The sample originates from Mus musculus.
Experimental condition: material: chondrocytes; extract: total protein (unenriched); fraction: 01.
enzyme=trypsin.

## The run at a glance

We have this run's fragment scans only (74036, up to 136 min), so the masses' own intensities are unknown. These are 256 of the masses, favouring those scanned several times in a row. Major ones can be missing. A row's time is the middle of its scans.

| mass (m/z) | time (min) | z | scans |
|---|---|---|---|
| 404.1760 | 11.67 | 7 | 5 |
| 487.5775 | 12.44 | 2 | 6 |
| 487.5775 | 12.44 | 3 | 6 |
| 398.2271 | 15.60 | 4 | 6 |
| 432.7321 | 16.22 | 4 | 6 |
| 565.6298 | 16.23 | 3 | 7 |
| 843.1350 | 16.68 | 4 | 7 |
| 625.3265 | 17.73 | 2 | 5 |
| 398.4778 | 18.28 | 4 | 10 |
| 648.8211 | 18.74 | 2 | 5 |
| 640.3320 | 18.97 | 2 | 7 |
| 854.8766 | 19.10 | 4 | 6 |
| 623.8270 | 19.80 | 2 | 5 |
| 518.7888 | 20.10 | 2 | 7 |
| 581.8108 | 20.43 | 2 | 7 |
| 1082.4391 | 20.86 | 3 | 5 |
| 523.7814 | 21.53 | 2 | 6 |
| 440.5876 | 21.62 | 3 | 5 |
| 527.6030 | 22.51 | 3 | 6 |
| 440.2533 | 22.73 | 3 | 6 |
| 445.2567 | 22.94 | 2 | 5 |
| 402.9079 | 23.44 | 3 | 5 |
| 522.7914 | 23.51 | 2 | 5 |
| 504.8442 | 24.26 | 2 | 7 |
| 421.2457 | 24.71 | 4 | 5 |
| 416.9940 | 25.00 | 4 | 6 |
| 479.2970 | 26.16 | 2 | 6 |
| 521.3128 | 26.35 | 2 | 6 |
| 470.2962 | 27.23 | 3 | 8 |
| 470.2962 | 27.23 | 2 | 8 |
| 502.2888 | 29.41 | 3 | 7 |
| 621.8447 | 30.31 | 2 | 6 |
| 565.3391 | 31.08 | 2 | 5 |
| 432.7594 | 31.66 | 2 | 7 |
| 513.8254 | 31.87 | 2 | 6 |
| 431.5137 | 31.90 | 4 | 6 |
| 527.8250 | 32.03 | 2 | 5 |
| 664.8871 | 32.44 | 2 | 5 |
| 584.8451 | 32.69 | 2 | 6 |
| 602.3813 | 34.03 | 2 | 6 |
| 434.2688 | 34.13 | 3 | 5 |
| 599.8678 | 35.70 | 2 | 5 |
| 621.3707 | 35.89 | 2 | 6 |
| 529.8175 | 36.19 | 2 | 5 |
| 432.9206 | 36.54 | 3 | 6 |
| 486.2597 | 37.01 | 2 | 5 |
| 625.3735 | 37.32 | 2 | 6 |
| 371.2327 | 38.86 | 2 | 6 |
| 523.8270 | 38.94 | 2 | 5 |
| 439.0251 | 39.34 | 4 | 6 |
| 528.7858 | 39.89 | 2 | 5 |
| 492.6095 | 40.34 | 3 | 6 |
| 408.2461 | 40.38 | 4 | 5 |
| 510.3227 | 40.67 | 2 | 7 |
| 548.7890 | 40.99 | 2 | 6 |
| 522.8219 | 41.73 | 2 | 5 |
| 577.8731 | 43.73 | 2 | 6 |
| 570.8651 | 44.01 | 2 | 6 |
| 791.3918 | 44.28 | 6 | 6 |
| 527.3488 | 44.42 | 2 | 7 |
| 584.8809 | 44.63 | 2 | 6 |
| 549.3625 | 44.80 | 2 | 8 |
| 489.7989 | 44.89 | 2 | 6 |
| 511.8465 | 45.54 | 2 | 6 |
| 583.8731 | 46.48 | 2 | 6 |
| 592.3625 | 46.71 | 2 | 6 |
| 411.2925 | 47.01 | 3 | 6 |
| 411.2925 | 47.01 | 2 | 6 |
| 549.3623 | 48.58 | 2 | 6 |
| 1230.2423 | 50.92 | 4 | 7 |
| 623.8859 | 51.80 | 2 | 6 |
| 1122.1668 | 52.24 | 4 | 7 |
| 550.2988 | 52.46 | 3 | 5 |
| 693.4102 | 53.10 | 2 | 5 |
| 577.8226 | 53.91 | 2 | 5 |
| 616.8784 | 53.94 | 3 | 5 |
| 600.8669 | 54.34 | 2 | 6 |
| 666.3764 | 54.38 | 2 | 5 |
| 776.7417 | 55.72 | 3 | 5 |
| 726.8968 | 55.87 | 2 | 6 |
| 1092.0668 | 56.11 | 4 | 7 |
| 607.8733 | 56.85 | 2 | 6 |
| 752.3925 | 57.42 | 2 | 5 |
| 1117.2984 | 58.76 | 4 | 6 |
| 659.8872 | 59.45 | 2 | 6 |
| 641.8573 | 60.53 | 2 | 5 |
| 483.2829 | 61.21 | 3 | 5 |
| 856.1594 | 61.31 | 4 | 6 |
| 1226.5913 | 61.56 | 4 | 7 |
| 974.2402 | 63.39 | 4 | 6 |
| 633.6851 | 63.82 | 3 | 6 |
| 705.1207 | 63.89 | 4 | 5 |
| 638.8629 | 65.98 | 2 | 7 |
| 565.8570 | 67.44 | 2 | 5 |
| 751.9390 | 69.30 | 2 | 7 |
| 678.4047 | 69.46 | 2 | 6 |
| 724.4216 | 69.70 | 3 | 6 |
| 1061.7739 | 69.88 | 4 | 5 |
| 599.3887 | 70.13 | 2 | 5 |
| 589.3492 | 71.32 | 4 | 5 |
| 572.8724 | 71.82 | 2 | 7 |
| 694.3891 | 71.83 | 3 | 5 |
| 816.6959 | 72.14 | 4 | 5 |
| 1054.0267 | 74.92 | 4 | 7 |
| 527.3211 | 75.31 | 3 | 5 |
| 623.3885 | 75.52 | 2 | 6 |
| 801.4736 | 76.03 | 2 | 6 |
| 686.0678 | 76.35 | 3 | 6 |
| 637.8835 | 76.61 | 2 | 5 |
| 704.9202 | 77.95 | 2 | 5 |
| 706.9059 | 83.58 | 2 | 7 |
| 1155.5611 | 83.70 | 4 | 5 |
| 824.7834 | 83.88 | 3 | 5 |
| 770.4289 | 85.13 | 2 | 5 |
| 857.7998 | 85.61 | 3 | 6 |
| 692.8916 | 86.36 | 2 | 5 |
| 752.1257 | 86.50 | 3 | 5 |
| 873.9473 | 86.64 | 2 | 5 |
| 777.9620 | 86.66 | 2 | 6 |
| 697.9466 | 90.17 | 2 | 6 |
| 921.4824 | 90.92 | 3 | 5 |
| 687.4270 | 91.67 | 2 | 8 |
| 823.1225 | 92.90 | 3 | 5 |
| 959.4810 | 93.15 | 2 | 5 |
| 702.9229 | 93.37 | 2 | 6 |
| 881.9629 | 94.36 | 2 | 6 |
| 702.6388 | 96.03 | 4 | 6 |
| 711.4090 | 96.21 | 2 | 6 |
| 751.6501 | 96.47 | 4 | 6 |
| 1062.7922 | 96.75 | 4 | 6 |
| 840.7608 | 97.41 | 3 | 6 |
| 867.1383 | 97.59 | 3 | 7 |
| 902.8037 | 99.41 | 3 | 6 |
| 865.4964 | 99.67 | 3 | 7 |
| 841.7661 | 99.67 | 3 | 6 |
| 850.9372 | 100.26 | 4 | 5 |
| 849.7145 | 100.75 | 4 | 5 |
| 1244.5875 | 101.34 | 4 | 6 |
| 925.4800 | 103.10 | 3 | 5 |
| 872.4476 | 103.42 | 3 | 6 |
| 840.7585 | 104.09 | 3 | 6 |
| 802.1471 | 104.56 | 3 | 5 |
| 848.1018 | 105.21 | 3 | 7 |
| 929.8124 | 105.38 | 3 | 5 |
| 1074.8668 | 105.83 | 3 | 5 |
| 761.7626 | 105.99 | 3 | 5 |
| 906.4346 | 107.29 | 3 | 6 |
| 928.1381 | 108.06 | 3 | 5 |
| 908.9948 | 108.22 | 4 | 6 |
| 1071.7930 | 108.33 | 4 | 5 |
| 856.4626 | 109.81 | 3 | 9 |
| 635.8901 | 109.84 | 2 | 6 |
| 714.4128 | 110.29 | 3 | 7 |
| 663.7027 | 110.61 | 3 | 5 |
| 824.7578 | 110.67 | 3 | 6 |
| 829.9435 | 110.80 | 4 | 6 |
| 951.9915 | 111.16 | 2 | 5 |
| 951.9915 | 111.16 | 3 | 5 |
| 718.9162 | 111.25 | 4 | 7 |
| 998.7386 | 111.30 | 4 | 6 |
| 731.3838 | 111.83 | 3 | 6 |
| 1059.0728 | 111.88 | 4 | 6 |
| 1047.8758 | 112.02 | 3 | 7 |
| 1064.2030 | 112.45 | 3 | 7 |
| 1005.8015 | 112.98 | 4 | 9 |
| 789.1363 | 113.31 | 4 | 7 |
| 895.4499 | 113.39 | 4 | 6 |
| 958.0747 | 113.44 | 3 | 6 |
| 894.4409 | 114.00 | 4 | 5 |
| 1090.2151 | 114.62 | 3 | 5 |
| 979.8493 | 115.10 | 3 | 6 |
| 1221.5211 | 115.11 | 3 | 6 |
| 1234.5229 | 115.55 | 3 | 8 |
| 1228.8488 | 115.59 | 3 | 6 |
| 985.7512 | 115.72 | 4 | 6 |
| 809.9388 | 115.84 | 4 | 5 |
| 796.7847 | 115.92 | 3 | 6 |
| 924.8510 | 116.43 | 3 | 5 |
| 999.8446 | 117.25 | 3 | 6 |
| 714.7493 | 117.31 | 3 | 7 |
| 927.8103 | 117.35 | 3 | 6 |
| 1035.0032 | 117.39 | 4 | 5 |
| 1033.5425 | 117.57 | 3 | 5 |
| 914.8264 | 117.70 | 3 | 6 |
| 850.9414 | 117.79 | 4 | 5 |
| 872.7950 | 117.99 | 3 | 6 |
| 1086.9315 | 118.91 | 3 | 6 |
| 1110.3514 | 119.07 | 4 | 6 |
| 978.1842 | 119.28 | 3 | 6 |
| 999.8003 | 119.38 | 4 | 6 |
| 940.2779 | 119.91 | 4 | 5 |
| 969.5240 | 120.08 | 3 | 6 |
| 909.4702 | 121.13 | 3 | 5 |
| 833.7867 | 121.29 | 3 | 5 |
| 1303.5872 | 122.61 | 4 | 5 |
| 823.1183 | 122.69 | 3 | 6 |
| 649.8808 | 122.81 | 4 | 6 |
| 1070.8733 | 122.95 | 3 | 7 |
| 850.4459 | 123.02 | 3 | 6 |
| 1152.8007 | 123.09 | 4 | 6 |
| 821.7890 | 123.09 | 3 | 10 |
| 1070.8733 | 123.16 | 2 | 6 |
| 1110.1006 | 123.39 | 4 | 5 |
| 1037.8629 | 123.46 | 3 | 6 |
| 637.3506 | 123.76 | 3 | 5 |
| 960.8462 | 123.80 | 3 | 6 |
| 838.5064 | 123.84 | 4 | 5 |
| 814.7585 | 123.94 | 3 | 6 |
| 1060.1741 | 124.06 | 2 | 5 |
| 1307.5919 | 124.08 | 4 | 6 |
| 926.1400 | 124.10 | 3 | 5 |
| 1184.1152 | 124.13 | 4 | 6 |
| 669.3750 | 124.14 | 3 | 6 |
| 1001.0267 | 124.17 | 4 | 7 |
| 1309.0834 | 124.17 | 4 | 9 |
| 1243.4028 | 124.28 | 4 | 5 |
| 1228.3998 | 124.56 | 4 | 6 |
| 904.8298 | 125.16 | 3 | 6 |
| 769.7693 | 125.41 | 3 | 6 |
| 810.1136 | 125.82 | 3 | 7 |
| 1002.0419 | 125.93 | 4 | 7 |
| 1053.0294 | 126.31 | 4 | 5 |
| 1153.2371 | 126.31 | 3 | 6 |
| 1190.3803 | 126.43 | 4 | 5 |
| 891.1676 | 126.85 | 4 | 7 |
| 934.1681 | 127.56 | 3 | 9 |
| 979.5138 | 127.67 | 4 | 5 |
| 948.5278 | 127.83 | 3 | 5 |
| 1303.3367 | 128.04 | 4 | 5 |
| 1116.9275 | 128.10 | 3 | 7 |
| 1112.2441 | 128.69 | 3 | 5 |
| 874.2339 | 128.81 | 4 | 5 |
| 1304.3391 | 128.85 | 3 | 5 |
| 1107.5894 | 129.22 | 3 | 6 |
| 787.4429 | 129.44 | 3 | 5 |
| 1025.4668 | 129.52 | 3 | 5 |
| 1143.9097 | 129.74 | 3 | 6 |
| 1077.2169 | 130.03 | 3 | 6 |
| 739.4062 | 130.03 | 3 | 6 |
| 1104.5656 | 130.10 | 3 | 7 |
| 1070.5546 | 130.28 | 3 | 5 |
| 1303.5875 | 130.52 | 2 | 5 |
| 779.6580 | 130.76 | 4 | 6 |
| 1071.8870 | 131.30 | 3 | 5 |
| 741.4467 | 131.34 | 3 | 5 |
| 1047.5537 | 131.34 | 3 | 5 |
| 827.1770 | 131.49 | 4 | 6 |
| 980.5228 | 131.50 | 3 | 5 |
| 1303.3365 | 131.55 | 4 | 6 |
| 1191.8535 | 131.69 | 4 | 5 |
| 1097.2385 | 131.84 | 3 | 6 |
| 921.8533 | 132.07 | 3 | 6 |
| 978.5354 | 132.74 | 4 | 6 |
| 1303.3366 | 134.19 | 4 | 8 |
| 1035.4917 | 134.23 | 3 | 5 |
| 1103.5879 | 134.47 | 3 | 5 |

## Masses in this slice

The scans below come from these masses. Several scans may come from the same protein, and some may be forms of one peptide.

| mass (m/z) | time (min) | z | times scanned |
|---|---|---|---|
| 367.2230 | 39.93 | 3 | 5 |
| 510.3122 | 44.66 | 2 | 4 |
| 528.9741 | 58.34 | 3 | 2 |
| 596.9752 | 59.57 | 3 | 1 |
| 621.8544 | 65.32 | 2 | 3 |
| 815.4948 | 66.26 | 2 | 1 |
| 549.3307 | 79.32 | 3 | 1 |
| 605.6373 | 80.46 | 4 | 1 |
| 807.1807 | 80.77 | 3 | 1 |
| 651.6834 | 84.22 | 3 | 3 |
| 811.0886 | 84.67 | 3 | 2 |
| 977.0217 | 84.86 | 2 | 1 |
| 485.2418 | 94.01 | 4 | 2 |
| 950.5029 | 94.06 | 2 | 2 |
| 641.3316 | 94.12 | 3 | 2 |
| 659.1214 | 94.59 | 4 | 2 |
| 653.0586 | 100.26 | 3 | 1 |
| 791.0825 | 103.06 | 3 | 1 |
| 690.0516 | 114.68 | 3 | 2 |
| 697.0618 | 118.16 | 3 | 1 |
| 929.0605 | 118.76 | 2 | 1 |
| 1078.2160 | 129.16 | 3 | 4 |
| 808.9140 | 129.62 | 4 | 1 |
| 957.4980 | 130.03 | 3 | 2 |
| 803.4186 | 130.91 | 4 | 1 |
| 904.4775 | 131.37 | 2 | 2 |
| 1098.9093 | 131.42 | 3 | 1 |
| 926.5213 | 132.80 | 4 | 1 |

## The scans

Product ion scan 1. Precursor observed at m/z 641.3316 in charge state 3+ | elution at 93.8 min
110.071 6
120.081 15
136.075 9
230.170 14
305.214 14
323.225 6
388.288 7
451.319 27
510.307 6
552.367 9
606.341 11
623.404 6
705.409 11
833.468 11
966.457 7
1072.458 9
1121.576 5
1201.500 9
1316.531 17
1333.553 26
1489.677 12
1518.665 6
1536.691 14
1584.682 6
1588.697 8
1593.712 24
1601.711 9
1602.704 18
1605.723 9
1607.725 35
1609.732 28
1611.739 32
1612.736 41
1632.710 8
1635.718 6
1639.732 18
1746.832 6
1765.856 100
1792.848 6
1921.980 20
Rank 1: [TMTpro]-GYFEYIEENK[TMTpro] with a sodium ion in place of a proton (+21.982 Da) (unlocalised)
Assignment confidence: less likely
From: Heterogeneous nuclear ribonucleoprotein U (Hnrnpu, Q8VEK3), if the peptide is right
Explained peaks:
ion	m/z
imm F	120.081
imm Y	136.075
intact tag	305.214
y1	451.319
y6	1121.576
precursor	1921.980

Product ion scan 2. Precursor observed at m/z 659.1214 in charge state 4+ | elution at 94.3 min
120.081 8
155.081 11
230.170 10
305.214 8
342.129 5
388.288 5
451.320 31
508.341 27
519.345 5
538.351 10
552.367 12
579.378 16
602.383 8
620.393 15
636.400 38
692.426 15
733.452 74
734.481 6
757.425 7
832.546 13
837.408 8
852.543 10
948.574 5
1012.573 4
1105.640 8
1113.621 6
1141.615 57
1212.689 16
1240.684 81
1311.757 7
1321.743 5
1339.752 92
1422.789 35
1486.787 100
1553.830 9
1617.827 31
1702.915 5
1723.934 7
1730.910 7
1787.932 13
Rank 1: [TMTpro]-K[TMTpro]DC[Carbamidomethyl]EVVM[Oxidation]MIGLPGAGK[TMTpro]
Assignment confidence: highly likely
Could also be: [TMTpro]-K[TMTpro]DC[Carbamidomethyl]EVVMM[Oxidation]IGLPGAGK[TMTpro] - less likely
The fragments leave the site open.
From: Heterogeneous nuclear ribonucleoprotein U (Hnrnpu, Q8VEK3)
Explained peaks (best match):
ion	m/z
int PG	155.081
intact tag	305.214
y1	451.320
y2	508.341
y3	579.378
y4	636.400
y5	733.452
b2	852.543
b3	1012.573
a4	1113.621
b4	1141.615
a5	1212.689
b5	1240.684
a6	1311.757
b6-H2O	1321.743
b6	1339.752
b7	1486.787
b8-CH4SO	1553.830
b8	1617.827
a9	1702.915
b10-CH4SO	1723.934
b9	1730.910
b10	1787.932
Probably mixed in: [TMTpro]-TLTIVDTGIGM[Oxidation]TK[TMTpro], charge 3, m/z 658.72; its peaks: b2 519.345, y2 552.367, b3 620.393, b5 832.546, b8 1105.640, b11 1422.789

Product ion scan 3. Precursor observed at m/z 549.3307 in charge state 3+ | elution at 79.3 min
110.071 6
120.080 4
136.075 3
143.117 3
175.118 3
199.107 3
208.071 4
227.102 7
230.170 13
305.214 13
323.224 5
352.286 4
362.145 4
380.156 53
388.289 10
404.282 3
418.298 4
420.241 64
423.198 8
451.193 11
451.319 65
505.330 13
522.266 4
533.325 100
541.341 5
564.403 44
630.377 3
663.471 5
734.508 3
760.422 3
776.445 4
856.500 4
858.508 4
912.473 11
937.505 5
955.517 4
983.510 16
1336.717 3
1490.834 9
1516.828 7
Rank 1: [TMTpro]-DLPEH[Oxidation]AVLK[TMTpro]
Assignment confidence: more likely than not
Could also be: [TMTpro]-DLP[Oxidation]EHAVLK[TMTpro] - less likely
The fragments leave the site open.
From: Heterogeneous nuclear ribonucleoprotein U (Hnrnpu, Q8VEK3), if the peptide is right
Explained peaks (best match):
ion	m/z
imm H	110.071
int PE-CO	199.107
int PE	227.102
intact tag	305.214
int PEH[Oxidation]-H2O	362.145
int PEH[Oxidation]	380.156
b1	420.241
int PEH[Oxidation]A	451.193
y1	451.319
a2	505.330
b2	533.325
y2	564.403
b3	630.377
y3	663.471
y4	734.508
b5	912.473
a6	955.517
b6	983.510

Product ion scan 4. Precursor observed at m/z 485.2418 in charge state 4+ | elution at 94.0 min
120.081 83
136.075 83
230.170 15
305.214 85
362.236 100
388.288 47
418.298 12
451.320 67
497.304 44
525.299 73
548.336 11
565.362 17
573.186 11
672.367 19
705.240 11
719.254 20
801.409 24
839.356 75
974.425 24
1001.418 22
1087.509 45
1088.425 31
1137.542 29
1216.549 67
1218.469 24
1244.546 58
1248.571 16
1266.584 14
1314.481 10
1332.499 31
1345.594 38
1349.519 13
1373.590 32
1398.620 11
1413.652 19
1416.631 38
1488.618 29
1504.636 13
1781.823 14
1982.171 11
Rank 1: [TMTpro]-GYFEYIEENK[TMTpro] plus a calcium ion in place of two protons (+37.947 Da), site not determined
Assignment confidence: highly likely
From: Heterogeneous nuclear ribonucleoprotein U (Hnrnpu, Q8VEK3)
Explained peaks:
ion	m/z
imm F	120.081
imm Y	136.075
intact tag	305.214
b1	362.236
y1	451.320
a2	497.304
b2	525.299
y2-NH3	548.336
y2	565.362
int EYIE[Cation:Ca]	573.186
b3	672.367
b4	801.409
y6	1137.542
a7	1216.549
b7	1244.546
y7-H2O	1248.571
y7	1266.584
a8	1345.594
b8	1373.590
y8	1413.652

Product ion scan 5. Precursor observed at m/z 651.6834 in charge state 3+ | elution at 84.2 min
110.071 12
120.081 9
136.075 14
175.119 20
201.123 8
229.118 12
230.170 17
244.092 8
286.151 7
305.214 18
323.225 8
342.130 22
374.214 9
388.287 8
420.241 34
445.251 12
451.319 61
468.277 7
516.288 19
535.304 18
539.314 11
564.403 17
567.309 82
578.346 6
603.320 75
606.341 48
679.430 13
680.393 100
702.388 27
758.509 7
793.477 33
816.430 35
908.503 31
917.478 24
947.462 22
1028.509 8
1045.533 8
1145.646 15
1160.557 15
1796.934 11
Rank 1: [TMTpro]-N[Deamidated]FILDQTNVSAAAQR
Assignment confidence: almost certain
From: Heterogeneous nuclear ribonucleoprotein U (Hnrnpu, Q8VEK3)
Explained peaks:
ion	m/z
imm F	120.081
y1	175.119
int LD-CO	201.123
int LD	229.118
int DQ	244.092
y2-NH3	286.151
intact tag	305.214
y3	374.214
b1	420.241
y4	445.251
y5	516.288
a2	539.314
b2	567.309
y6	603.320
b3	680.393
y7	702.388
b4	793.477
y8	816.430
b5	908.503
y9	917.478
y10-NH3	1028.509
y10	1045.533
y11	1160.557

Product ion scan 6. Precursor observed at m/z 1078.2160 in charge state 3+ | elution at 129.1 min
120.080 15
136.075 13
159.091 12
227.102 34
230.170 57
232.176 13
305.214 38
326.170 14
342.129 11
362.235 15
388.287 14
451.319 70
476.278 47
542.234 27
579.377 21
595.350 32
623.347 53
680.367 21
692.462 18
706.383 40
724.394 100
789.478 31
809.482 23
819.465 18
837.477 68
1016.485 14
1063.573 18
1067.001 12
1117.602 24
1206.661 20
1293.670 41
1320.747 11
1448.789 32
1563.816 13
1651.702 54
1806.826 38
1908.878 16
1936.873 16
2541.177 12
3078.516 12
Rank 1: [TMTpro]-GNFTLPEVAEC[Carbamidomethyl]FDEITYVELQK[TMTpro] with a sodium ion in place of a proton (+21.982 Da); the site is not settled
Assignment confidence: highly likely
From: Heterogeneous nuclear ribonucleoprotein U (Hnrnpu, Q8VEK3)
Explained peaks:
ion	m/z
imm F	120.080
imm Y	136.075
int PE	227.102
intact tag	305.214
int PEV	326.170
b1	362.235
y1	451.319
b2	476.278
y2	579.377
a3	595.350
b3	623.347
y3	692.462
b4-H2O	706.383
b4	724.394
a5	809.482
b5-H2O	819.465
b5	837.477
b7	1063.573
y7	1206.661
y9	1448.789
y10	1563.816
b19	2541.177

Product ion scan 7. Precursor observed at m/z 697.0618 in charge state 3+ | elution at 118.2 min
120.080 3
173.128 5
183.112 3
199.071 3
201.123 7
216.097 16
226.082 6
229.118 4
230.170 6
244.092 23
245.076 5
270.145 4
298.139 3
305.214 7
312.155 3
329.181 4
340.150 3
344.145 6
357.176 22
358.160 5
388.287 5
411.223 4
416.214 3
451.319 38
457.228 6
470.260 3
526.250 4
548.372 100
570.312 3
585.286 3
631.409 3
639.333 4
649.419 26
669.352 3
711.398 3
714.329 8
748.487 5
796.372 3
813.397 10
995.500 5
Rank 1: NEILDEVISLSQVTPK[TMTpro]
Assignment confidence: almost certain
From: Dynamin-like GTPase OPA1, mitochondrial (Opa1, P58281)
Explained peaks:
ion	m/z
int IS-CO	173.128
int IS-H2O	183.112
int IS	201.123
a2	216.097
b2-H2O	226.082
int LD	229.118
b2	244.092
int DE	245.076
intact tag	305.214
a3	329.181
b3-NH3	340.150
int DEV	344.145
b3	357.176
int LDE	358.160
int SLSQ	416.214
y1	451.319
int LDEV	457.228
b4	470.260
y2	548.372
b5	585.286
y3-H2O	631.409
y3	649.419
b6	714.329
y4	748.487
b7-NH3	796.372
b7	813.397
b9-H2O	995.500

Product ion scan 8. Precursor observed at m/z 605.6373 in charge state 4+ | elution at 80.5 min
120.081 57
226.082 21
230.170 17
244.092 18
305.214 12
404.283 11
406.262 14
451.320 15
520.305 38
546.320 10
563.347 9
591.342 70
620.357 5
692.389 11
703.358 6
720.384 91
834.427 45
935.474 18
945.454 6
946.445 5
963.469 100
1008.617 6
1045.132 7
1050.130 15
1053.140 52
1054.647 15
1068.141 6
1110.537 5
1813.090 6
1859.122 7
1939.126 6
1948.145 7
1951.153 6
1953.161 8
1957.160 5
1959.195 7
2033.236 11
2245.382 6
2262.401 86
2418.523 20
Rank 1: [TMTpro]-VSELK[TMTpro]EELK[TMTpro]K[TMTpro]
Assignment confidence: highly likely
From: Heterogeneous nuclear ribonucleoprotein U (Hnrnpu, Q8VEK3)
Explained peaks:
ion	m/z
intact tag	305.214
b1	404.283
y1	451.320
b3	620.357
y9 2+	1008.617

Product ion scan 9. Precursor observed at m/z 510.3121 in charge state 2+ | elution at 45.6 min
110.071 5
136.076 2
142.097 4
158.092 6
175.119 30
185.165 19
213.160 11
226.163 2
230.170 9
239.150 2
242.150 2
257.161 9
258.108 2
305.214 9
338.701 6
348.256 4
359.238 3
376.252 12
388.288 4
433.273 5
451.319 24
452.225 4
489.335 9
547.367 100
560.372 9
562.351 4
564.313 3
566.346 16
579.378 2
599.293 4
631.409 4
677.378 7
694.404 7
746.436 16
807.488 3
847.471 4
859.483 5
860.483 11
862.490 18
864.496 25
Rank 1: [TMTpro]-ALAADVR
Assignment confidence: almost certain
From: Sulfhydryl oxidase 2 (Qsox2, Q3TMX7)
Explained peaks:
ion	m/z
y1-NH3	158.092
y1	175.119
y2-NH3	257.161
int AAD	258.108
intact tag	305.214
a1	348.256
b1	376.252
b2	489.335
b3	560.372
b4	631.409
b5	746.436

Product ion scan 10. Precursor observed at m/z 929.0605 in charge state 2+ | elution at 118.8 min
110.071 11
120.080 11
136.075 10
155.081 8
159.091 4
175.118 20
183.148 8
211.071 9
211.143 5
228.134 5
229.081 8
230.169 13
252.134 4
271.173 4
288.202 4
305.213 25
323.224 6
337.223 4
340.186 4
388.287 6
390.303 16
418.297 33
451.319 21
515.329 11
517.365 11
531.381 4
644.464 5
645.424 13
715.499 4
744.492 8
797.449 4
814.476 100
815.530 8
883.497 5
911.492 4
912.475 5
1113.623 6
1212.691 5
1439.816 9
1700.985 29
Rank 1: [TMTpro]-IVQVALN[Deamidated]GLENILR
Assignment confidence: almost certain
From: Importin subunit alpha-7 (Kpna6, O35345) (or a close relative)
Explained peaks:
ion	m/z
y1	175.118
int VQ	228.134
y2-NH3	271.173
y2	288.202
intact tag	305.213
a1	390.303
b1	418.297
y4	515.329
b2	517.365
b3	645.424
b4	744.492
y7-NH3	797.449
y7	814.476
b5	815.530
y8-H2O	911.492
y8-NH3	912.475
y10	1113.623
y11	1212.691
y13	1439.816

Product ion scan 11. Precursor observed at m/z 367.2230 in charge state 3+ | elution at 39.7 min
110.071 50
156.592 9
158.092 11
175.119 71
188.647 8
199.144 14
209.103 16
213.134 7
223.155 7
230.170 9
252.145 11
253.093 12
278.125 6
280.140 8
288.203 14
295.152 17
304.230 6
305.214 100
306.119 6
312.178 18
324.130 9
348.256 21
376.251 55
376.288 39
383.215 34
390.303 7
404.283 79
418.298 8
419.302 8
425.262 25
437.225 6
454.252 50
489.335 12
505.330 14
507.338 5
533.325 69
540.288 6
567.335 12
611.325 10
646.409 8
Rank 1: [TMTpro]-VELAAHR
Assignment confidence: almost certain
From: Sulfhydryl oxidase 2 (Qsox2, Q3TMX7)
Explained peaks:
ion	m/z
imm H	110.071
y2 2+	156.592
y1-NH3	158.092
y1	175.119
int AH	209.103
int AAH	280.140
y2-NH3	295.152
intact tag	305.214
y2	312.178
a1	376.288
y3	383.215
b1	404.283
y4-NH3	437.225
y4	454.252
a2	505.330
b2	533.325
y5	567.335
b3	646.409

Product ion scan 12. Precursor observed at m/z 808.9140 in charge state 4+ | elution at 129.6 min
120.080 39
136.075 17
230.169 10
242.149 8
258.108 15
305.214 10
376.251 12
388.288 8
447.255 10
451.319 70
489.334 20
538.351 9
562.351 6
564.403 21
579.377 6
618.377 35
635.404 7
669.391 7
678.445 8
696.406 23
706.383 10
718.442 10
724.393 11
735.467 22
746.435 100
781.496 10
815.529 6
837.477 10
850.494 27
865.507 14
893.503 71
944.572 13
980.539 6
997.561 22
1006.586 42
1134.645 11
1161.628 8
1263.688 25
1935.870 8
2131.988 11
Rank 1: [TMTpro]-GNFTLPEVAEC[Carbamidomethyl]FDEITYVELQK[TMTpro] + a sodium ion in place of a proton (+21.982 Da) (site open)
Assignment confidence: about even
From: Heterogeneous nuclear ribonucleoprotein U (Hnrnpu, Q8VEK3), if the peptide is right
Explained peaks:
ion	m/z
imm F	120.080
imm Y	136.075
intact tag	305.214
y1	451.319
y2-NH3	562.351
y2	579.377
b4-H2O	706.383
b4	724.393
b5	837.477
b14	1935.870
b16-H2O	2131.988

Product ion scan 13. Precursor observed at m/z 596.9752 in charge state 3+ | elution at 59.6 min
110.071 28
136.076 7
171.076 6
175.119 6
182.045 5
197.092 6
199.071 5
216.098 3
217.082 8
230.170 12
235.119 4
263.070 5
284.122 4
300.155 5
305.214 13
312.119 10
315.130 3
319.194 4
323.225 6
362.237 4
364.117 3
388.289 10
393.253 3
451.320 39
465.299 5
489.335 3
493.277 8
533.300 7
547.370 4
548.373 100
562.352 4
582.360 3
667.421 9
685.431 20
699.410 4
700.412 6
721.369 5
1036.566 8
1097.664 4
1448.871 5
Rank 1: [Acetyl]-ATDM[Oxidation]SQGELIHPK[TMTpro]
Assignment confidence: highly likely
From: Heterochromatin protein 1-binding protein 3 (Hp1bp3, Q3TEA8)
Explained peaks:
ion	m/z
imm H	110.071
b2-H2O	197.092
int TD-H2O	199.071
int SQ	216.098
int TD	217.082
int HP	235.119
int DM[Oxidation]	263.070
int GEL	300.155
intact tag	305.214
b3-H2O	312.119
int QGE	315.130
int TDM[Oxidation]	364.117
y1	451.320
int ELIH	493.277
y2	548.373
y3-H2O	667.421
y3	685.431
y7	1097.664

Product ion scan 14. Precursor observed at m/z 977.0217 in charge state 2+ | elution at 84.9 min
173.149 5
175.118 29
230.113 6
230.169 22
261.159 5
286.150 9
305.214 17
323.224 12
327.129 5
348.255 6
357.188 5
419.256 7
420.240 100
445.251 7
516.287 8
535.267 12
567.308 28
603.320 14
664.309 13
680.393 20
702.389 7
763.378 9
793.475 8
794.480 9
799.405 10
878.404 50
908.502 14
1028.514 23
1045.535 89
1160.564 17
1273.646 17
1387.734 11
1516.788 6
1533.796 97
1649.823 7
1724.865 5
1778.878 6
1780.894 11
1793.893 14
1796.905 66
Same neutral mass as scan 5, in a different charge state. The peaks in common include scan 5's b5, y1, y4, y5, y6, y7, y10 and y11.
Rank 1: [TMTpro]-N[Deamidated]FILDQTNVSAAAQR
Assignment confidence: almost certain
From: Heterogeneous nuclear ribonucleoprotein U (Hnrnpu, Q8VEK3)
Explained peaks:
ion	m/z
y1	175.118
int QT	230.113
int FI	261.159
y2-NH3	286.150
intact tag	305.214
y3-NH3	357.188
b1	420.240
y4	445.251
y5	516.287
b2	567.308
y6	603.320
b3	680.393
y7	702.389
b4	793.475
y8-NH3	799.405
b5	908.502
y10-NH3	1028.514
y10	1045.535
y11	1160.564
y12	1273.646
y14	1533.796

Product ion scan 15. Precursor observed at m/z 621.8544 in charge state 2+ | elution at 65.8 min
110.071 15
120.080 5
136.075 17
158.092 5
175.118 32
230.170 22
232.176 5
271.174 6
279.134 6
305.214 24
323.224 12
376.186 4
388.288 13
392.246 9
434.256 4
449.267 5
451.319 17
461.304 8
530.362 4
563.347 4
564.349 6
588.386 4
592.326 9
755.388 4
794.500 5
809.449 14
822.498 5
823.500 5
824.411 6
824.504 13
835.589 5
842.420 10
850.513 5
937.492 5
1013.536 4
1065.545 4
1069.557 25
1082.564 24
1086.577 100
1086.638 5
Rank 1: [TMTpro]-EASYSLIR
Assignment confidence: almost certain
From: Heterochromatin protein 1-binding protein 3 (Hp1bp3, Q3TEA8)
Explained peaks:
ion	m/z
imm Y	136.075
y1-NH3	158.092
y1	175.118
y2-NH3	271.174
intact tag	305.214
b1	434.256
b3	592.326
b4	755.388
y7	809.449
b5-H2O	824.411
b5	842.420
b6-H2O	937.492

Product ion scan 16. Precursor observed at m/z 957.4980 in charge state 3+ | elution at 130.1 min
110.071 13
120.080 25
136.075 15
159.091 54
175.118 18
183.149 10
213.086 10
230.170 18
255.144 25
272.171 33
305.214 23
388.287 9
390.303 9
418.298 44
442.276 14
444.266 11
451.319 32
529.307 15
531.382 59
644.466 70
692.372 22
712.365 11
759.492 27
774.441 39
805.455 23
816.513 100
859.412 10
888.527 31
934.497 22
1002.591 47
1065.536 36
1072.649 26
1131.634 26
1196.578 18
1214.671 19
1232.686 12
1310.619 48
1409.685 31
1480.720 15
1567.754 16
Rank 1: [TMTpro]-LLLN[Deamidated]GWETASAVNMMELYSGLPR
Assignment confidence: almost certain
From: Leucine carboxyl methyltransferase 1 (Lcmt1, A2RTH5)
Explained peaks:
ion	m/z
imm Y	136.075
imm W	159.091
y1	175.118
y2-NH3	255.144
y2	272.171
intact tag	305.214
a1	390.303
b1	418.298
y4	442.276
y5	529.307
b2	531.382
b3	644.466
y6	692.372
b4	759.492
y7	805.455
b5	816.513
y8	934.497
b6	1002.591
y9	1065.536
b7	1131.634
y10	1196.578
b8-H2O	1214.671
b8	1232.686
y11	1310.619
y12	1409.685
y13	1480.720
y14	1567.754

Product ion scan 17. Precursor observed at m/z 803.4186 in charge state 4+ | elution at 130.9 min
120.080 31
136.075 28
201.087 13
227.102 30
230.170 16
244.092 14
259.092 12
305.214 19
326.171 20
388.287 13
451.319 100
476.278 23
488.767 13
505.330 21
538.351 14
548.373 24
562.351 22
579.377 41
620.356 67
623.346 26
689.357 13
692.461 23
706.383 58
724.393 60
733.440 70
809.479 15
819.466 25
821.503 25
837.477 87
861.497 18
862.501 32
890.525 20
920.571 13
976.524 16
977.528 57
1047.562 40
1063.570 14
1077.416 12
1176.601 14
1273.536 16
Relative to scan 6, this peptide measures about 21.98 Da lighter. The peaks in common include that scan's b2, b3, b4, b5, b7, y1, y2 and y3.
Rank 1: [TMTpro]-GNFTLPEVAEC[Carbamidomethyl]FDEITYVELQK[TMTpro]
Assignment confidence: highly likely
From: Heterogeneous nuclear ribonucleoprotein U (Hnrnpu, Q8VEK3)
Explained peaks:
ion	m/z
imm F	120.080
imm Y	136.075
int AE	201.087
int PE	227.102
intact tag	305.214
int PEV	326.171
y1	451.319
b2	476.278
y2-NH3	562.351
y2	579.377
b3	623.346
y3	692.461
b4-H2O	706.383
b4	724.393
a5	809.479
b5-H2O	819.466
y4	821.503
b5	837.477
y5	920.571
b7	1063.570

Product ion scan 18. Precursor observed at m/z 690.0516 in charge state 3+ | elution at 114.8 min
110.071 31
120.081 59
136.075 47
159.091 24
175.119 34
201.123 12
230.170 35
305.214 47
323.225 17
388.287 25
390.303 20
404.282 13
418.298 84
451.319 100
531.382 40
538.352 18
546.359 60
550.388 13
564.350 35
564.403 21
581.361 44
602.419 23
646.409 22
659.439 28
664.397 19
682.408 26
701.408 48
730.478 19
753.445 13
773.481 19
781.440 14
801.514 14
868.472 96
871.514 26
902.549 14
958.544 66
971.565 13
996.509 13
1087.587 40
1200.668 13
Rank 1: [TMTpro]-LYTADLESGLHYLLR
Assignment confidence: almost certain
From: Sulfhydryl oxidase 2 (Qsox2, Q3TMX7)
Explained peaks:
ion	m/z
imm H	110.071
imm Y	136.075
y1	175.119
intact tag	305.214
a1	390.303
b1	418.298
y4	564.350
b2	581.361
b3-H2O	664.397
b3	682.408
y5	701.408
b4	753.445
b5	868.472
y7	871.514
y8	958.544
y9	1087.587
y10	1200.668

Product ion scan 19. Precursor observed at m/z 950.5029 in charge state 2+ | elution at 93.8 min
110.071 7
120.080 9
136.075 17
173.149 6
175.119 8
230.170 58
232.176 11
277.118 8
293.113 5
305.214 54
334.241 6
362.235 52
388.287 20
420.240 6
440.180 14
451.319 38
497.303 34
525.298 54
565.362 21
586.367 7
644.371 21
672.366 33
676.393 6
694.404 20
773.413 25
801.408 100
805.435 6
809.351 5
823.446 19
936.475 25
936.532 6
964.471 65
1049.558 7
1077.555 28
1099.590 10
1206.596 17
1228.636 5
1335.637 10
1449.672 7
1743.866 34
Compared with scan 4, this peptide measures about 37.95 Da lighter. The peaks in common include that scan's b1, b2, b3, b4, y1 and y2. Shifted by that mass: that scan's b7 to 1206.596, b8 to 1335.637, y6 to 1099.590, y7 to 1228.636.
Rank 1: [TMTpro]-GYFEYIEENK[TMTpro]
Assignment confidence: almost certain
From: Heterogeneous nuclear ribonucleoprotein U (Hnrnpu, Q8VEK3)
Explained peaks:
ion	m/z
imm F	120.080
imm Y	136.075
int FE	277.118
int EY	293.113
intact tag	305.214
a1	334.241
b1	362.235
int YFE	440.180
y1	451.319
a2	497.303
b2	525.298
y2	565.362
a3	644.371
b3	672.366
y3-H2O	676.393
y3	694.404
a4	773.413
b4	801.408
y4-H2O	805.435
y4	823.446
a5	936.475
y5	936.532
b5	964.471
a6	1049.558
b6	1077.555
y6	1099.590
b7	1206.596
y7	1228.636
b8	1335.637
b9	1449.672

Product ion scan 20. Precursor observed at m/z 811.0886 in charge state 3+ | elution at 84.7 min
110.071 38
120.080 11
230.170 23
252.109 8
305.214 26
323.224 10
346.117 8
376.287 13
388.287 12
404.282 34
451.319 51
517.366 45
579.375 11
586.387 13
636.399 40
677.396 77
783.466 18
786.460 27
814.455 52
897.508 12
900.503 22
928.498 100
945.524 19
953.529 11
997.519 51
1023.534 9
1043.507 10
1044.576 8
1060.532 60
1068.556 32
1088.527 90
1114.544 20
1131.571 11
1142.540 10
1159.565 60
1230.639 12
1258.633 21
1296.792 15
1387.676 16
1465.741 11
Rank 1: [TMTpro]-VLC[Carbamidomethyl]HNC[Carbamidomethyl]AVEFNFGQK[TMTpro]
Assignment confidence: almost certain
From: Heterogeneous nuclear ribonucleoprotein U (Hnrnpu, Q8VEK3)
Explained peaks:
ion	m/z
imm H	110.071
imm F	120.080
int HN	252.109
intact tag	305.214
int NC[Carbamidomethyl]A	346.117
a1	376.287
b1	404.282
y1	451.319
b2	517.366
y2	579.375
y3	636.399
b3	677.396
y4	783.466
a4	786.460
b4	814.455
y5	897.508
a5	900.503
b5	928.498
y6	1044.576
a6	1060.532
b6	1088.527
a7	1131.571
b7-NH3	1142.540
b7	1159.565
a8	1230.639
b8	1258.633
b9	1387.676

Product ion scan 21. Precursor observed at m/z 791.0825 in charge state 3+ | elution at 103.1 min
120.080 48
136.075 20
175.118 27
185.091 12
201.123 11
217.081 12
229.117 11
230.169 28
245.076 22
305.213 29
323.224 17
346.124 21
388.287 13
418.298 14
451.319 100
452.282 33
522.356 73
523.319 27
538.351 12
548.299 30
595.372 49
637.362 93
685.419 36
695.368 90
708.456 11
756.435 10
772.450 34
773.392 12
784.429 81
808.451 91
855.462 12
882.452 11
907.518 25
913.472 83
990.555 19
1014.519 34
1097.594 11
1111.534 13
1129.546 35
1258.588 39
Rank 1: [TMTpro]-FANFETDEVELSYAK[TMTpro]
Assignment confidence: almost certain
From: Heterogeneous nuclear ribonucleoprotein U (Hnrnpu, Q8VEK3)
Explained peaks:
ion	m/z
imm F	120.080
imm Y	136.075
int LS	201.123
int TD	217.081
int EV	229.117
int DE	245.076
intact tag	305.213
int ETD	346.124
y1	451.319
b1	452.282
y2	522.356
b2	523.319
b3	637.362
y3	685.419
a4	756.435
y4	772.450
b4	784.429
b5	913.472
b6	1014.519
b7-H2O	1111.534
b7	1129.546
b8	1258.588

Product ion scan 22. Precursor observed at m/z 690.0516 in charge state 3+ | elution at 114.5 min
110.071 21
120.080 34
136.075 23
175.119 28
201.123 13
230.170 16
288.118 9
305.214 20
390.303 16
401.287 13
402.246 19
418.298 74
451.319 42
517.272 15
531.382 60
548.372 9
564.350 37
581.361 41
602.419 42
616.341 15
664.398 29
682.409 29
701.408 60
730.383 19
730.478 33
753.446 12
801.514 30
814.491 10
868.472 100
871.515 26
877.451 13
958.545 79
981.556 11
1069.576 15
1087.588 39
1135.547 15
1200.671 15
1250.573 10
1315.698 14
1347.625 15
The same precursor as scan 18 and at about the same time. Shared peaks include that scan's b5, y1, y4, y5, y7, y8, y9 and y10.
Rank 1: [TMTpro]-LYTADLESGLHYLLR
Assignment confidence: almost certain
From: Sulfhydryl oxidase 2 (Qsox2, Q3TMX7)
Explained peaks:
ion	m/z
imm H	110.071
imm Y	136.075
y1	175.119
int TAD	288.118
intact tag	305.214
a1	390.303
y3	401.287
b1	418.298
y4	564.350
b2	581.361
b3-H2O	664.398
b3	682.409
y5	701.408
b4	753.446
y6	814.491
b5	868.472
y7	871.515
y8	958.545
b6	981.556
y9-H2O	1069.576
y9	1087.588
y10	1200.671
y11	1315.698

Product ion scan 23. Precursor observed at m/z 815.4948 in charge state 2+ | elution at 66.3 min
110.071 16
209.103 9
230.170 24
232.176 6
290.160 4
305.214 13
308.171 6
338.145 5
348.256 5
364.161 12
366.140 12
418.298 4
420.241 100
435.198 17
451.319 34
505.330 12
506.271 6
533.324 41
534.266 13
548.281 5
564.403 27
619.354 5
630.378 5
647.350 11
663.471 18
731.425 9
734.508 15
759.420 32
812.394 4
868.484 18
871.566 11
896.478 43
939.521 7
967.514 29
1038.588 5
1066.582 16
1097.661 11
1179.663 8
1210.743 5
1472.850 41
Rank 1: [TMTpro]-DLPEHAVLK[TMTpro]
Assignment confidence: almost certain
From: Heterogeneous nuclear ribonucleoprotein U (Hnrnpu, Q8VEK3)
Explained peaks:
ion	m/z
imm H	110.071
int HA	209.103
intact tag	305.214
int HAV	308.171
int EHA	338.145
int PEH	364.161
b1	420.241
int PEHA	435.198
y1	451.319
a2	505.330
b2	533.324
int PEHAV	534.266
y2	564.403
b3	630.378
int PEHAVL	647.350
y3	663.471
a4	731.425
y4	734.508
b4	759.420
a5	868.484
y5	871.566
b5	896.478
a6	939.521
b6	967.514
a7	1038.588
b7	1066.582
y7	1097.661
b8	1179.663
y8	1210.743

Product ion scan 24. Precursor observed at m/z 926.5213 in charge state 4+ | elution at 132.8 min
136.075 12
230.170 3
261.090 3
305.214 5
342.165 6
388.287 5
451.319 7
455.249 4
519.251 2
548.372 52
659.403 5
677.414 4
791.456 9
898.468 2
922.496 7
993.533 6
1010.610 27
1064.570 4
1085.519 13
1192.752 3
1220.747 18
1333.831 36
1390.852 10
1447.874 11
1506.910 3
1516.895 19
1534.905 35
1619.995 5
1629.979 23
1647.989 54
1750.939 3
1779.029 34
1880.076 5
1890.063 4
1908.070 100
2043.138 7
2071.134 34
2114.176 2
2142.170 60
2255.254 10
Rank 1: [TMTpro]-SGEK[TMTpro]PLLGGSLMEYAILSAIAAMNEPK[TMTpro]
Assignment confidence: almost certain
From: Heterochromatin protein 1-binding protein 3 (Hp1bp3, Q3TEA8)
Explained peaks:
ion	m/z
imm Y	136.075
int ME	261.090
intact tag	305.214
y1	451.319
y2	548.372
y3-H2O	659.403
y3	677.414
y4	791.456
y5	922.496
y6	993.533
b4	1010.610
y7	1064.570
a6	1192.752
b6	1220.747
b7	1333.831
b8	1390.852
b9	1447.874
a10	1506.910
b10-H2O	1516.895
b10	1534.905
a11	1619.995
b11-H2O	1629.979
b11	1647.989
b12	1779.029
a13	1880.076
b13-H2O	1890.063
b13	1908.070
a14	2043.138
b14	2071.134
a15	2114.176
b15	2142.170
b16	2255.254

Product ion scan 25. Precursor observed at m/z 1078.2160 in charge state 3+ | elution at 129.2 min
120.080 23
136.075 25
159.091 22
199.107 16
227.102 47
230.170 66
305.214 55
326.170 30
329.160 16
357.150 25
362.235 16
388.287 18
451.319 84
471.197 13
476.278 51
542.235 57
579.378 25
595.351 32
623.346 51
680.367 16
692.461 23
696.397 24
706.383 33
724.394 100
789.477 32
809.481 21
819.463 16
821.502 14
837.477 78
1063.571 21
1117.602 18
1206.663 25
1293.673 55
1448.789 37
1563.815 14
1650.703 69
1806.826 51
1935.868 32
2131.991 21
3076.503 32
Same precursor as scan 6 and at about the same time. Shared peaks include that scan's b5, b7, y1, y2, y3, y7, y9 and y10.
Rank 1: [TMTpro]-GNFTLPEVAEC[Carbamidomethyl]FDEITYVELQK[TMTpro] with a sodium ion in place of a proton (+21.982 Da) (unlocalised)
Assignment confidence: highly likely
From: Heterogeneous nuclear ribonucleoprotein U (Hnrnpu, Q8VEK3)
Explained peaks:
ion	m/z
imm F	120.080
imm Y	136.075
int PE-CO	199.107
int PE	227.102
intact tag	305.214
int PEV	326.170
b1	362.235
y1	451.319
b2	476.278
y2	579.378
a3	595.351
b3	623.346
y3	692.461
a4	696.397
b4-H2O	706.383
b4	724.394
a5	809.481
b5-H2O	819.463
b5	837.477
b7	1063.571
y7	1206.663
y9	1448.789
y10	1563.815

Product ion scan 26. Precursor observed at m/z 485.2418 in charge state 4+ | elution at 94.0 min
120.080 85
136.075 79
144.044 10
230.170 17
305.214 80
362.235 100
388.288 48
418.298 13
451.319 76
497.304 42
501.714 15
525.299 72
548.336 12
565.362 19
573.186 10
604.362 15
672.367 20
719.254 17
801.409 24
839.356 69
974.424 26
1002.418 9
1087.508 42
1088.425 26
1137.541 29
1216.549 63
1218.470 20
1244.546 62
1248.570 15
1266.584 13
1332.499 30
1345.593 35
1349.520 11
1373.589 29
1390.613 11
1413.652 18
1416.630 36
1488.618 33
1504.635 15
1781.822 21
The same precursor as scan 4 and at about the same time. A modification may sit on another residue here, which would move the fragments between the two sites. Recurring here: scan 4's b2, b3, b7, b8, y1, y2, y7 and y8.
Rank 1: [TMTpro]-GYFEYIEENK[TMTpro] with a calcium ion in place of two protons (+37.947 Da) (unlocalised)
Assignment confidence: highly likely
From: Heterogeneous nuclear ribonucleoprotein U (Hnrnpu, Q8VEK3)
Explained peaks:
ion	m/z
imm F	120.080
imm Y	136.075
intact tag	305.214
b1	362.235
y1	451.319
a2	497.304
b2	525.299
y2-NH3	548.336
y2	565.362
int E[Cation:Ca]YIE	573.186
b3	672.367
b4	839.356
a5	974.424
b5	1002.418
a7	1216.549
b7	1244.546
y7-H2O	1248.570
y7	1266.584
a8	1345.593
b8	1373.589
y8	1413.652

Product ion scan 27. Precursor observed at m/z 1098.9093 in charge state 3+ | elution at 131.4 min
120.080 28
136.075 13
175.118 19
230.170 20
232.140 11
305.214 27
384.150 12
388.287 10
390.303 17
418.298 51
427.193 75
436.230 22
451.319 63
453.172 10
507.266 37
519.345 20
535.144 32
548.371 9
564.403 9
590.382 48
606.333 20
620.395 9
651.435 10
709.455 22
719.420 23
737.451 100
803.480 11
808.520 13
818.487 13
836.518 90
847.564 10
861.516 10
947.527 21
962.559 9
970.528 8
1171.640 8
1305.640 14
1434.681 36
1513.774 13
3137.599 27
Rank 1: [TMTpro]-IGWSLTTSGM[Oxidation]LLGEEEFSYGYSLK[TMTpro] with an M+2 precursor
Assignment confidence: highly likely
From: Heterogeneous nuclear ribonucleoprotein U (Hnrnpu, Q8VEK3)
Explained peaks:
ion	m/z
imm F	120.080
imm Y	136.075
intact tag	305.214
a1	390.303
b1	418.298
y1	451.319
y2	564.403
y3	651.435
b5	861.516
b6	962.559

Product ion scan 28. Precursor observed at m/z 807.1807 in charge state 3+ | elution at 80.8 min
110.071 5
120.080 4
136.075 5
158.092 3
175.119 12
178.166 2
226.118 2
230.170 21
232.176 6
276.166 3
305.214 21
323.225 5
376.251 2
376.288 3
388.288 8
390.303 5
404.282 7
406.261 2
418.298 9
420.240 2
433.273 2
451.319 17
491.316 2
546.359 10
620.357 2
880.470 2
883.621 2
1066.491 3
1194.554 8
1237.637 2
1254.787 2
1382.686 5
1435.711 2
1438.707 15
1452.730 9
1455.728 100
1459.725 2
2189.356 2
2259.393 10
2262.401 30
The same neutral mass as scan 8, in a different charge state and at about the same time. Shared peaks include scan 8's b1, b3 and y1.
Rank 1: [TMTpro]-VSELK[TMTpro]EELK[TMTpro]K[TMTpro]
Assignment confidence: highly likely
From: Heterogeneous nuclear ribonucleoprotein U (Hnrnpu, Q8VEK3)
Explained peaks:
ion	m/z
intact tag	305.214
a1	376.288
b1	404.282
y1	451.319
b2	491.316
b3	620.357
y2	883.621
y5	1254.787

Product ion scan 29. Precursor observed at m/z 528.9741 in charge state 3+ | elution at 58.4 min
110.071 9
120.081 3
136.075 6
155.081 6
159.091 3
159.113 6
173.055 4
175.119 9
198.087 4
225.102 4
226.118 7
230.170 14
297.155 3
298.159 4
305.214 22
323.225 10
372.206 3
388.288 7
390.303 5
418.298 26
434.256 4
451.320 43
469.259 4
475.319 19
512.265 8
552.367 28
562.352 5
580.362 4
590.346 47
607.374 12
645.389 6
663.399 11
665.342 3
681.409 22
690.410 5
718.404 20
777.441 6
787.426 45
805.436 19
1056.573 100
Rank 1: [TMTpro]-LGDQSVETK[TMTpro]
Assignment confidence: almost certain
From: m-AAA protease-interacting protein 1, mitochondrial (Maip1, Q8BHE8)
Explained peaks:
ion	m/z
int GD	173.055
intact tag	305.214
a1	390.303
b1	418.298
y5 2+	434.256
y1	451.320
b2	475.319
y2	552.367
a3	562.352
b3	590.346
y3-H2O	663.399
y3	681.409
a4	690.410
b4	718.404
a5	777.441
b5-H2O	787.426
b5	805.436

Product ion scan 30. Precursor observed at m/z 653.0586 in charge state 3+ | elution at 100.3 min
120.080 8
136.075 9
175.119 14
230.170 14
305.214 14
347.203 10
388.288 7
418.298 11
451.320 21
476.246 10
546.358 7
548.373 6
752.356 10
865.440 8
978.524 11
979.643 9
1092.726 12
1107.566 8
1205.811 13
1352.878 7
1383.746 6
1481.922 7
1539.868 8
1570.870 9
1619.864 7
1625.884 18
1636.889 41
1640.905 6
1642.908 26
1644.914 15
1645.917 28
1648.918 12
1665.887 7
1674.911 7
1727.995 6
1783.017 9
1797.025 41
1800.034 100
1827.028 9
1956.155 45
Rank 1: [TMTpro]-LK[TMTpro]ELIFEETAR
Assignment confidence: almost certain
From: Mitogen-activated protein kinase 1 (Mapk1, P63085)
Explained peaks:
ion	m/z
imm F	120.080
y1	175.119
intact tag	305.214
y3	347.203
b1	418.298
y4	476.246
y6	752.356
y7	865.440
y8	978.524
b3	979.643
b4	1092.726
y9	1107.566
b5	1205.811
b6	1352.878
b7	1481.922
y10	1539.868

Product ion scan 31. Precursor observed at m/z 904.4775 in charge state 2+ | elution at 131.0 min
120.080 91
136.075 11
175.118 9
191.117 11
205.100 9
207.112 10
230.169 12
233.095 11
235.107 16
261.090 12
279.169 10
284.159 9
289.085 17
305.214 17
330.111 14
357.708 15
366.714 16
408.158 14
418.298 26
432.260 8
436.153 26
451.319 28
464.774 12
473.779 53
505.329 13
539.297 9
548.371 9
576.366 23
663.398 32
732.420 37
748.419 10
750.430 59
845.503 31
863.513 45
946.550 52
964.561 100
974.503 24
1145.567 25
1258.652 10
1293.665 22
Rank 1: [TMTpro]-LSASSLTMESFAFL
Assignment confidence: almost certain
From: Heterogeneous nuclear ribonucleoprotein U (Hnrnpu, Q8VEK3)
Explained peaks:
ion	m/z
imm F	120.080
int TM-CO	205.100
int SF-CO	207.112
int TM	233.095
int SF	235.107
int ME	261.090
y2	279.169
intact tag	305.214
b1	418.298
b2	505.329
a3	548.371
b3	576.366
b4	663.398
b5-H2O	732.420
b5	750.430
b6-H2O	845.503
b6	863.513
b7-H2O	946.550
b7	964.561
b10-H2O	1293.665

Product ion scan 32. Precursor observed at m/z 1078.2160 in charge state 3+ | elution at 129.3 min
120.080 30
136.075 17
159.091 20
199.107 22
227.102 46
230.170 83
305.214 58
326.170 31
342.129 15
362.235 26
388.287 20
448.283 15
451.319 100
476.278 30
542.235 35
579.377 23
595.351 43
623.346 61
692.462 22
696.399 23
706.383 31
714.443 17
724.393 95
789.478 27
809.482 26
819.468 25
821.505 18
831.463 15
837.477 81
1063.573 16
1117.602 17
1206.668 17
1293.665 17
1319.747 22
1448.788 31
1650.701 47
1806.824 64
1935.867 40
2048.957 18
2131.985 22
The same precursor as scan 6 and at about the same time. A modification may sit on another residue here, which would move the fragments between the two sites. Recurring here: scan 6's b2, b3, b4, b5, b7, y1, y2 and y3.
Rank 1: [TMTpro]-GNFTLPEVAEC[Carbamidomethyl]FDEITYVELQK[TMTpro] with a sodium ion in place of a proton (+21.982 Da) (unlocalised)
Assignment confidence: highly likely
From: Heterogeneous nuclear ribonucleoprotein U (Hnrnpu, Q8VEK3)
Explained peaks:
ion	m/z
imm F	120.080
imm Y	136.075
int PE-CO	199.107
int PE	227.102
intact tag	305.214
int PEV	326.170
b1	362.235
a2	448.283
y1	451.319
b2	476.278
y2	579.377
a3	595.351
b3	623.346
y3	692.462
a4	696.399
b4-H2O	706.383
b4	724.393
a5	809.482
b5-H2O	819.468
y4	821.505
b5	837.477
b7	1063.573
b13	1806.824
b14	1935.867
b15	2048.957
b16-H2O	2131.985

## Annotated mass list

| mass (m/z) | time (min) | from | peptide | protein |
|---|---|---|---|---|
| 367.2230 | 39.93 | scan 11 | [TMTpro]-VELAAHR | Qsox2 |
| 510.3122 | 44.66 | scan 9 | [TMTpro]-ALAADVR | Qsox2 |
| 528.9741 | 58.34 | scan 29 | [TMTpro]-LGDQSVETK[TMTpro] | Maip1 |
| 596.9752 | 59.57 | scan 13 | [Acetyl]-ATDM[Oxidation]SQGELIHPK[TMTpro] | Hp1bp3 |
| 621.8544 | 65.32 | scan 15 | [TMTpro]-EASYSLIR | Hp1bp3 |
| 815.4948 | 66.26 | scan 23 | [TMTpro]-DLPEHAVLK[TMTpro] | Hnrnpu |
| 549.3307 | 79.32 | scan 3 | [TMTpro]-DLPEH[Oxidation]AVLK[TMTpro] (uncertain) | Hnrnpu, if the peptide is right |
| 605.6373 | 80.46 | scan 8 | [TMTpro]-VSELK[TMTpro]EELK[TMTpro]K[TMTpro] | Hnrnpu |
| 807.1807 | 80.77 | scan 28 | [TMTpro]-VSELK[TMTpro]EELK[TMTpro]K[TMTpro] | Hnrnpu |
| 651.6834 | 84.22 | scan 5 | [TMTpro]-N[Deamidated]FILDQTNVSAAAQR | Hnrnpu |
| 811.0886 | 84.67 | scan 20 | [TMTpro]-VLC[Carbamidomethyl]HNC[Carbamidomethyl]AVEFNFGQK[TMTpro] | Hnrnpu |
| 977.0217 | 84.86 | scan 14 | [TMTpro]-N[Deamidated]FILDQTNVSAAAQR | Hnrnpu |
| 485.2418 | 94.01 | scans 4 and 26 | [TMTpro]-GYFEYIEENK[TMTpro] + a calcium ion in place of two protons (+37.947 Da) (site open) | Hnrnpu |
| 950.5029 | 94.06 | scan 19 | [TMTpro]-GYFEYIEENK[TMTpro] | Hnrnpu |
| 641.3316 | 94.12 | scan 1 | [TMTpro]-GYFEYIEENK[TMTpro] with a sodium ion in place of a proton (+21.982 Da) (unlocalised) (only a guess) | Hnrnpu, if the peptide is right |
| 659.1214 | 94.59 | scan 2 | [TMTpro]-K[TMTpro]DC[Carbamidomethyl]EVVM[Oxidation]MIGLPGAGK[TMTpro] (site uncertain) | Hnrnpu |
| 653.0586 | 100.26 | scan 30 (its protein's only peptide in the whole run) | [TMTpro]-LK[TMTpro]ELIFEETAR | Mapk1 (rests on one peptide) |
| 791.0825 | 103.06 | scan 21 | [TMTpro]-FANFETDEVELSYAK[TMTpro] | Hnrnpu |
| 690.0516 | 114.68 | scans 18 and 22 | [TMTpro]-LYTADLESGLHYLLR | Qsox2 |
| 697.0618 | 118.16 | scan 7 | NEILDEVISLSQVTPK[TMTpro] | Opa1 |
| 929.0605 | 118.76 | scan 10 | [TMTpro]-IVQVALN[Deamidated]GLENILR | Kpna6 (or a close relative) |
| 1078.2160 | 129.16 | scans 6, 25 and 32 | [TMTpro]-GNFTLPEVAEC[Carbamidomethyl]FDEITYVELQK[TMTpro], carrying a sodium ion in place of a proton (+21.982 Da) at an undetermined site | Hnrnpu |
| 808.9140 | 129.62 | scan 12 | [TMTpro]-GNFTLPEVAEC[Carbamidomethyl]FDEITYVELQK[TMTpro] + a sodium ion in place of a proton (+21.982 Da) (site open) (only a guess) | Hnrnpu, if the peptide is right |
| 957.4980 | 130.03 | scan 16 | [TMTpro]-LLLN[Deamidated]GWETASAVNMMELYSGLPR | Lcmt1 |
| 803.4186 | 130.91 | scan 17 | [TMTpro]-GNFTLPEVAEC[Carbamidomethyl]FDEITYVELQK[TMTpro] | Hnrnpu |
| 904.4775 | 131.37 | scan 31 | [TMTpro]-LSASSLTMESFAFL | Hnrnpu |
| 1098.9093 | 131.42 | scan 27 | [TMTpro]-IGWSLTTSGM[Oxidation]LLGEEEFSYGYSLK[TMTpro] with an M+2 precursor | Hnrnpu |
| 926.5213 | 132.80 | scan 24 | [TMTpro]-SGEK[TMTpro]PLLGGSLMEYAILSAIAAMNEPK[TMTpro] | Hp1bp3 |

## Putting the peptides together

- Scans 2, 4, 5, 6, 8, 14, 17, 19, 20, 21, 23, 25, 26, 27, 28, 31 and 32: 10 peptides of Heterogeneous nuclear ribonucleoprotein U (Hnrnpu, Q8VEK3). These scans cover residues 13-22, 232-241, 282-295, 337-360, 385-399, 424-438, 471-486, 552-566, 603-611 and 614-635 of its 800 residues. Scans 1, 3 and 12 may belong here too.
- Scans 9, 11, 18 and 22: 3 peptides of Sulfhydryl oxidase 2 (Qsox2, Q3TMX7). These scans cover residues 97-103 and 316-337 of its 692 residues.
- Scans 13, 15 and 24: 3 peptides of Heterochromatin protein 1-binding protein 3 (Hp1bp3, Q3TEA8). These scans cover residues 2-14, 275-282 and 331-357 of its 554 residues.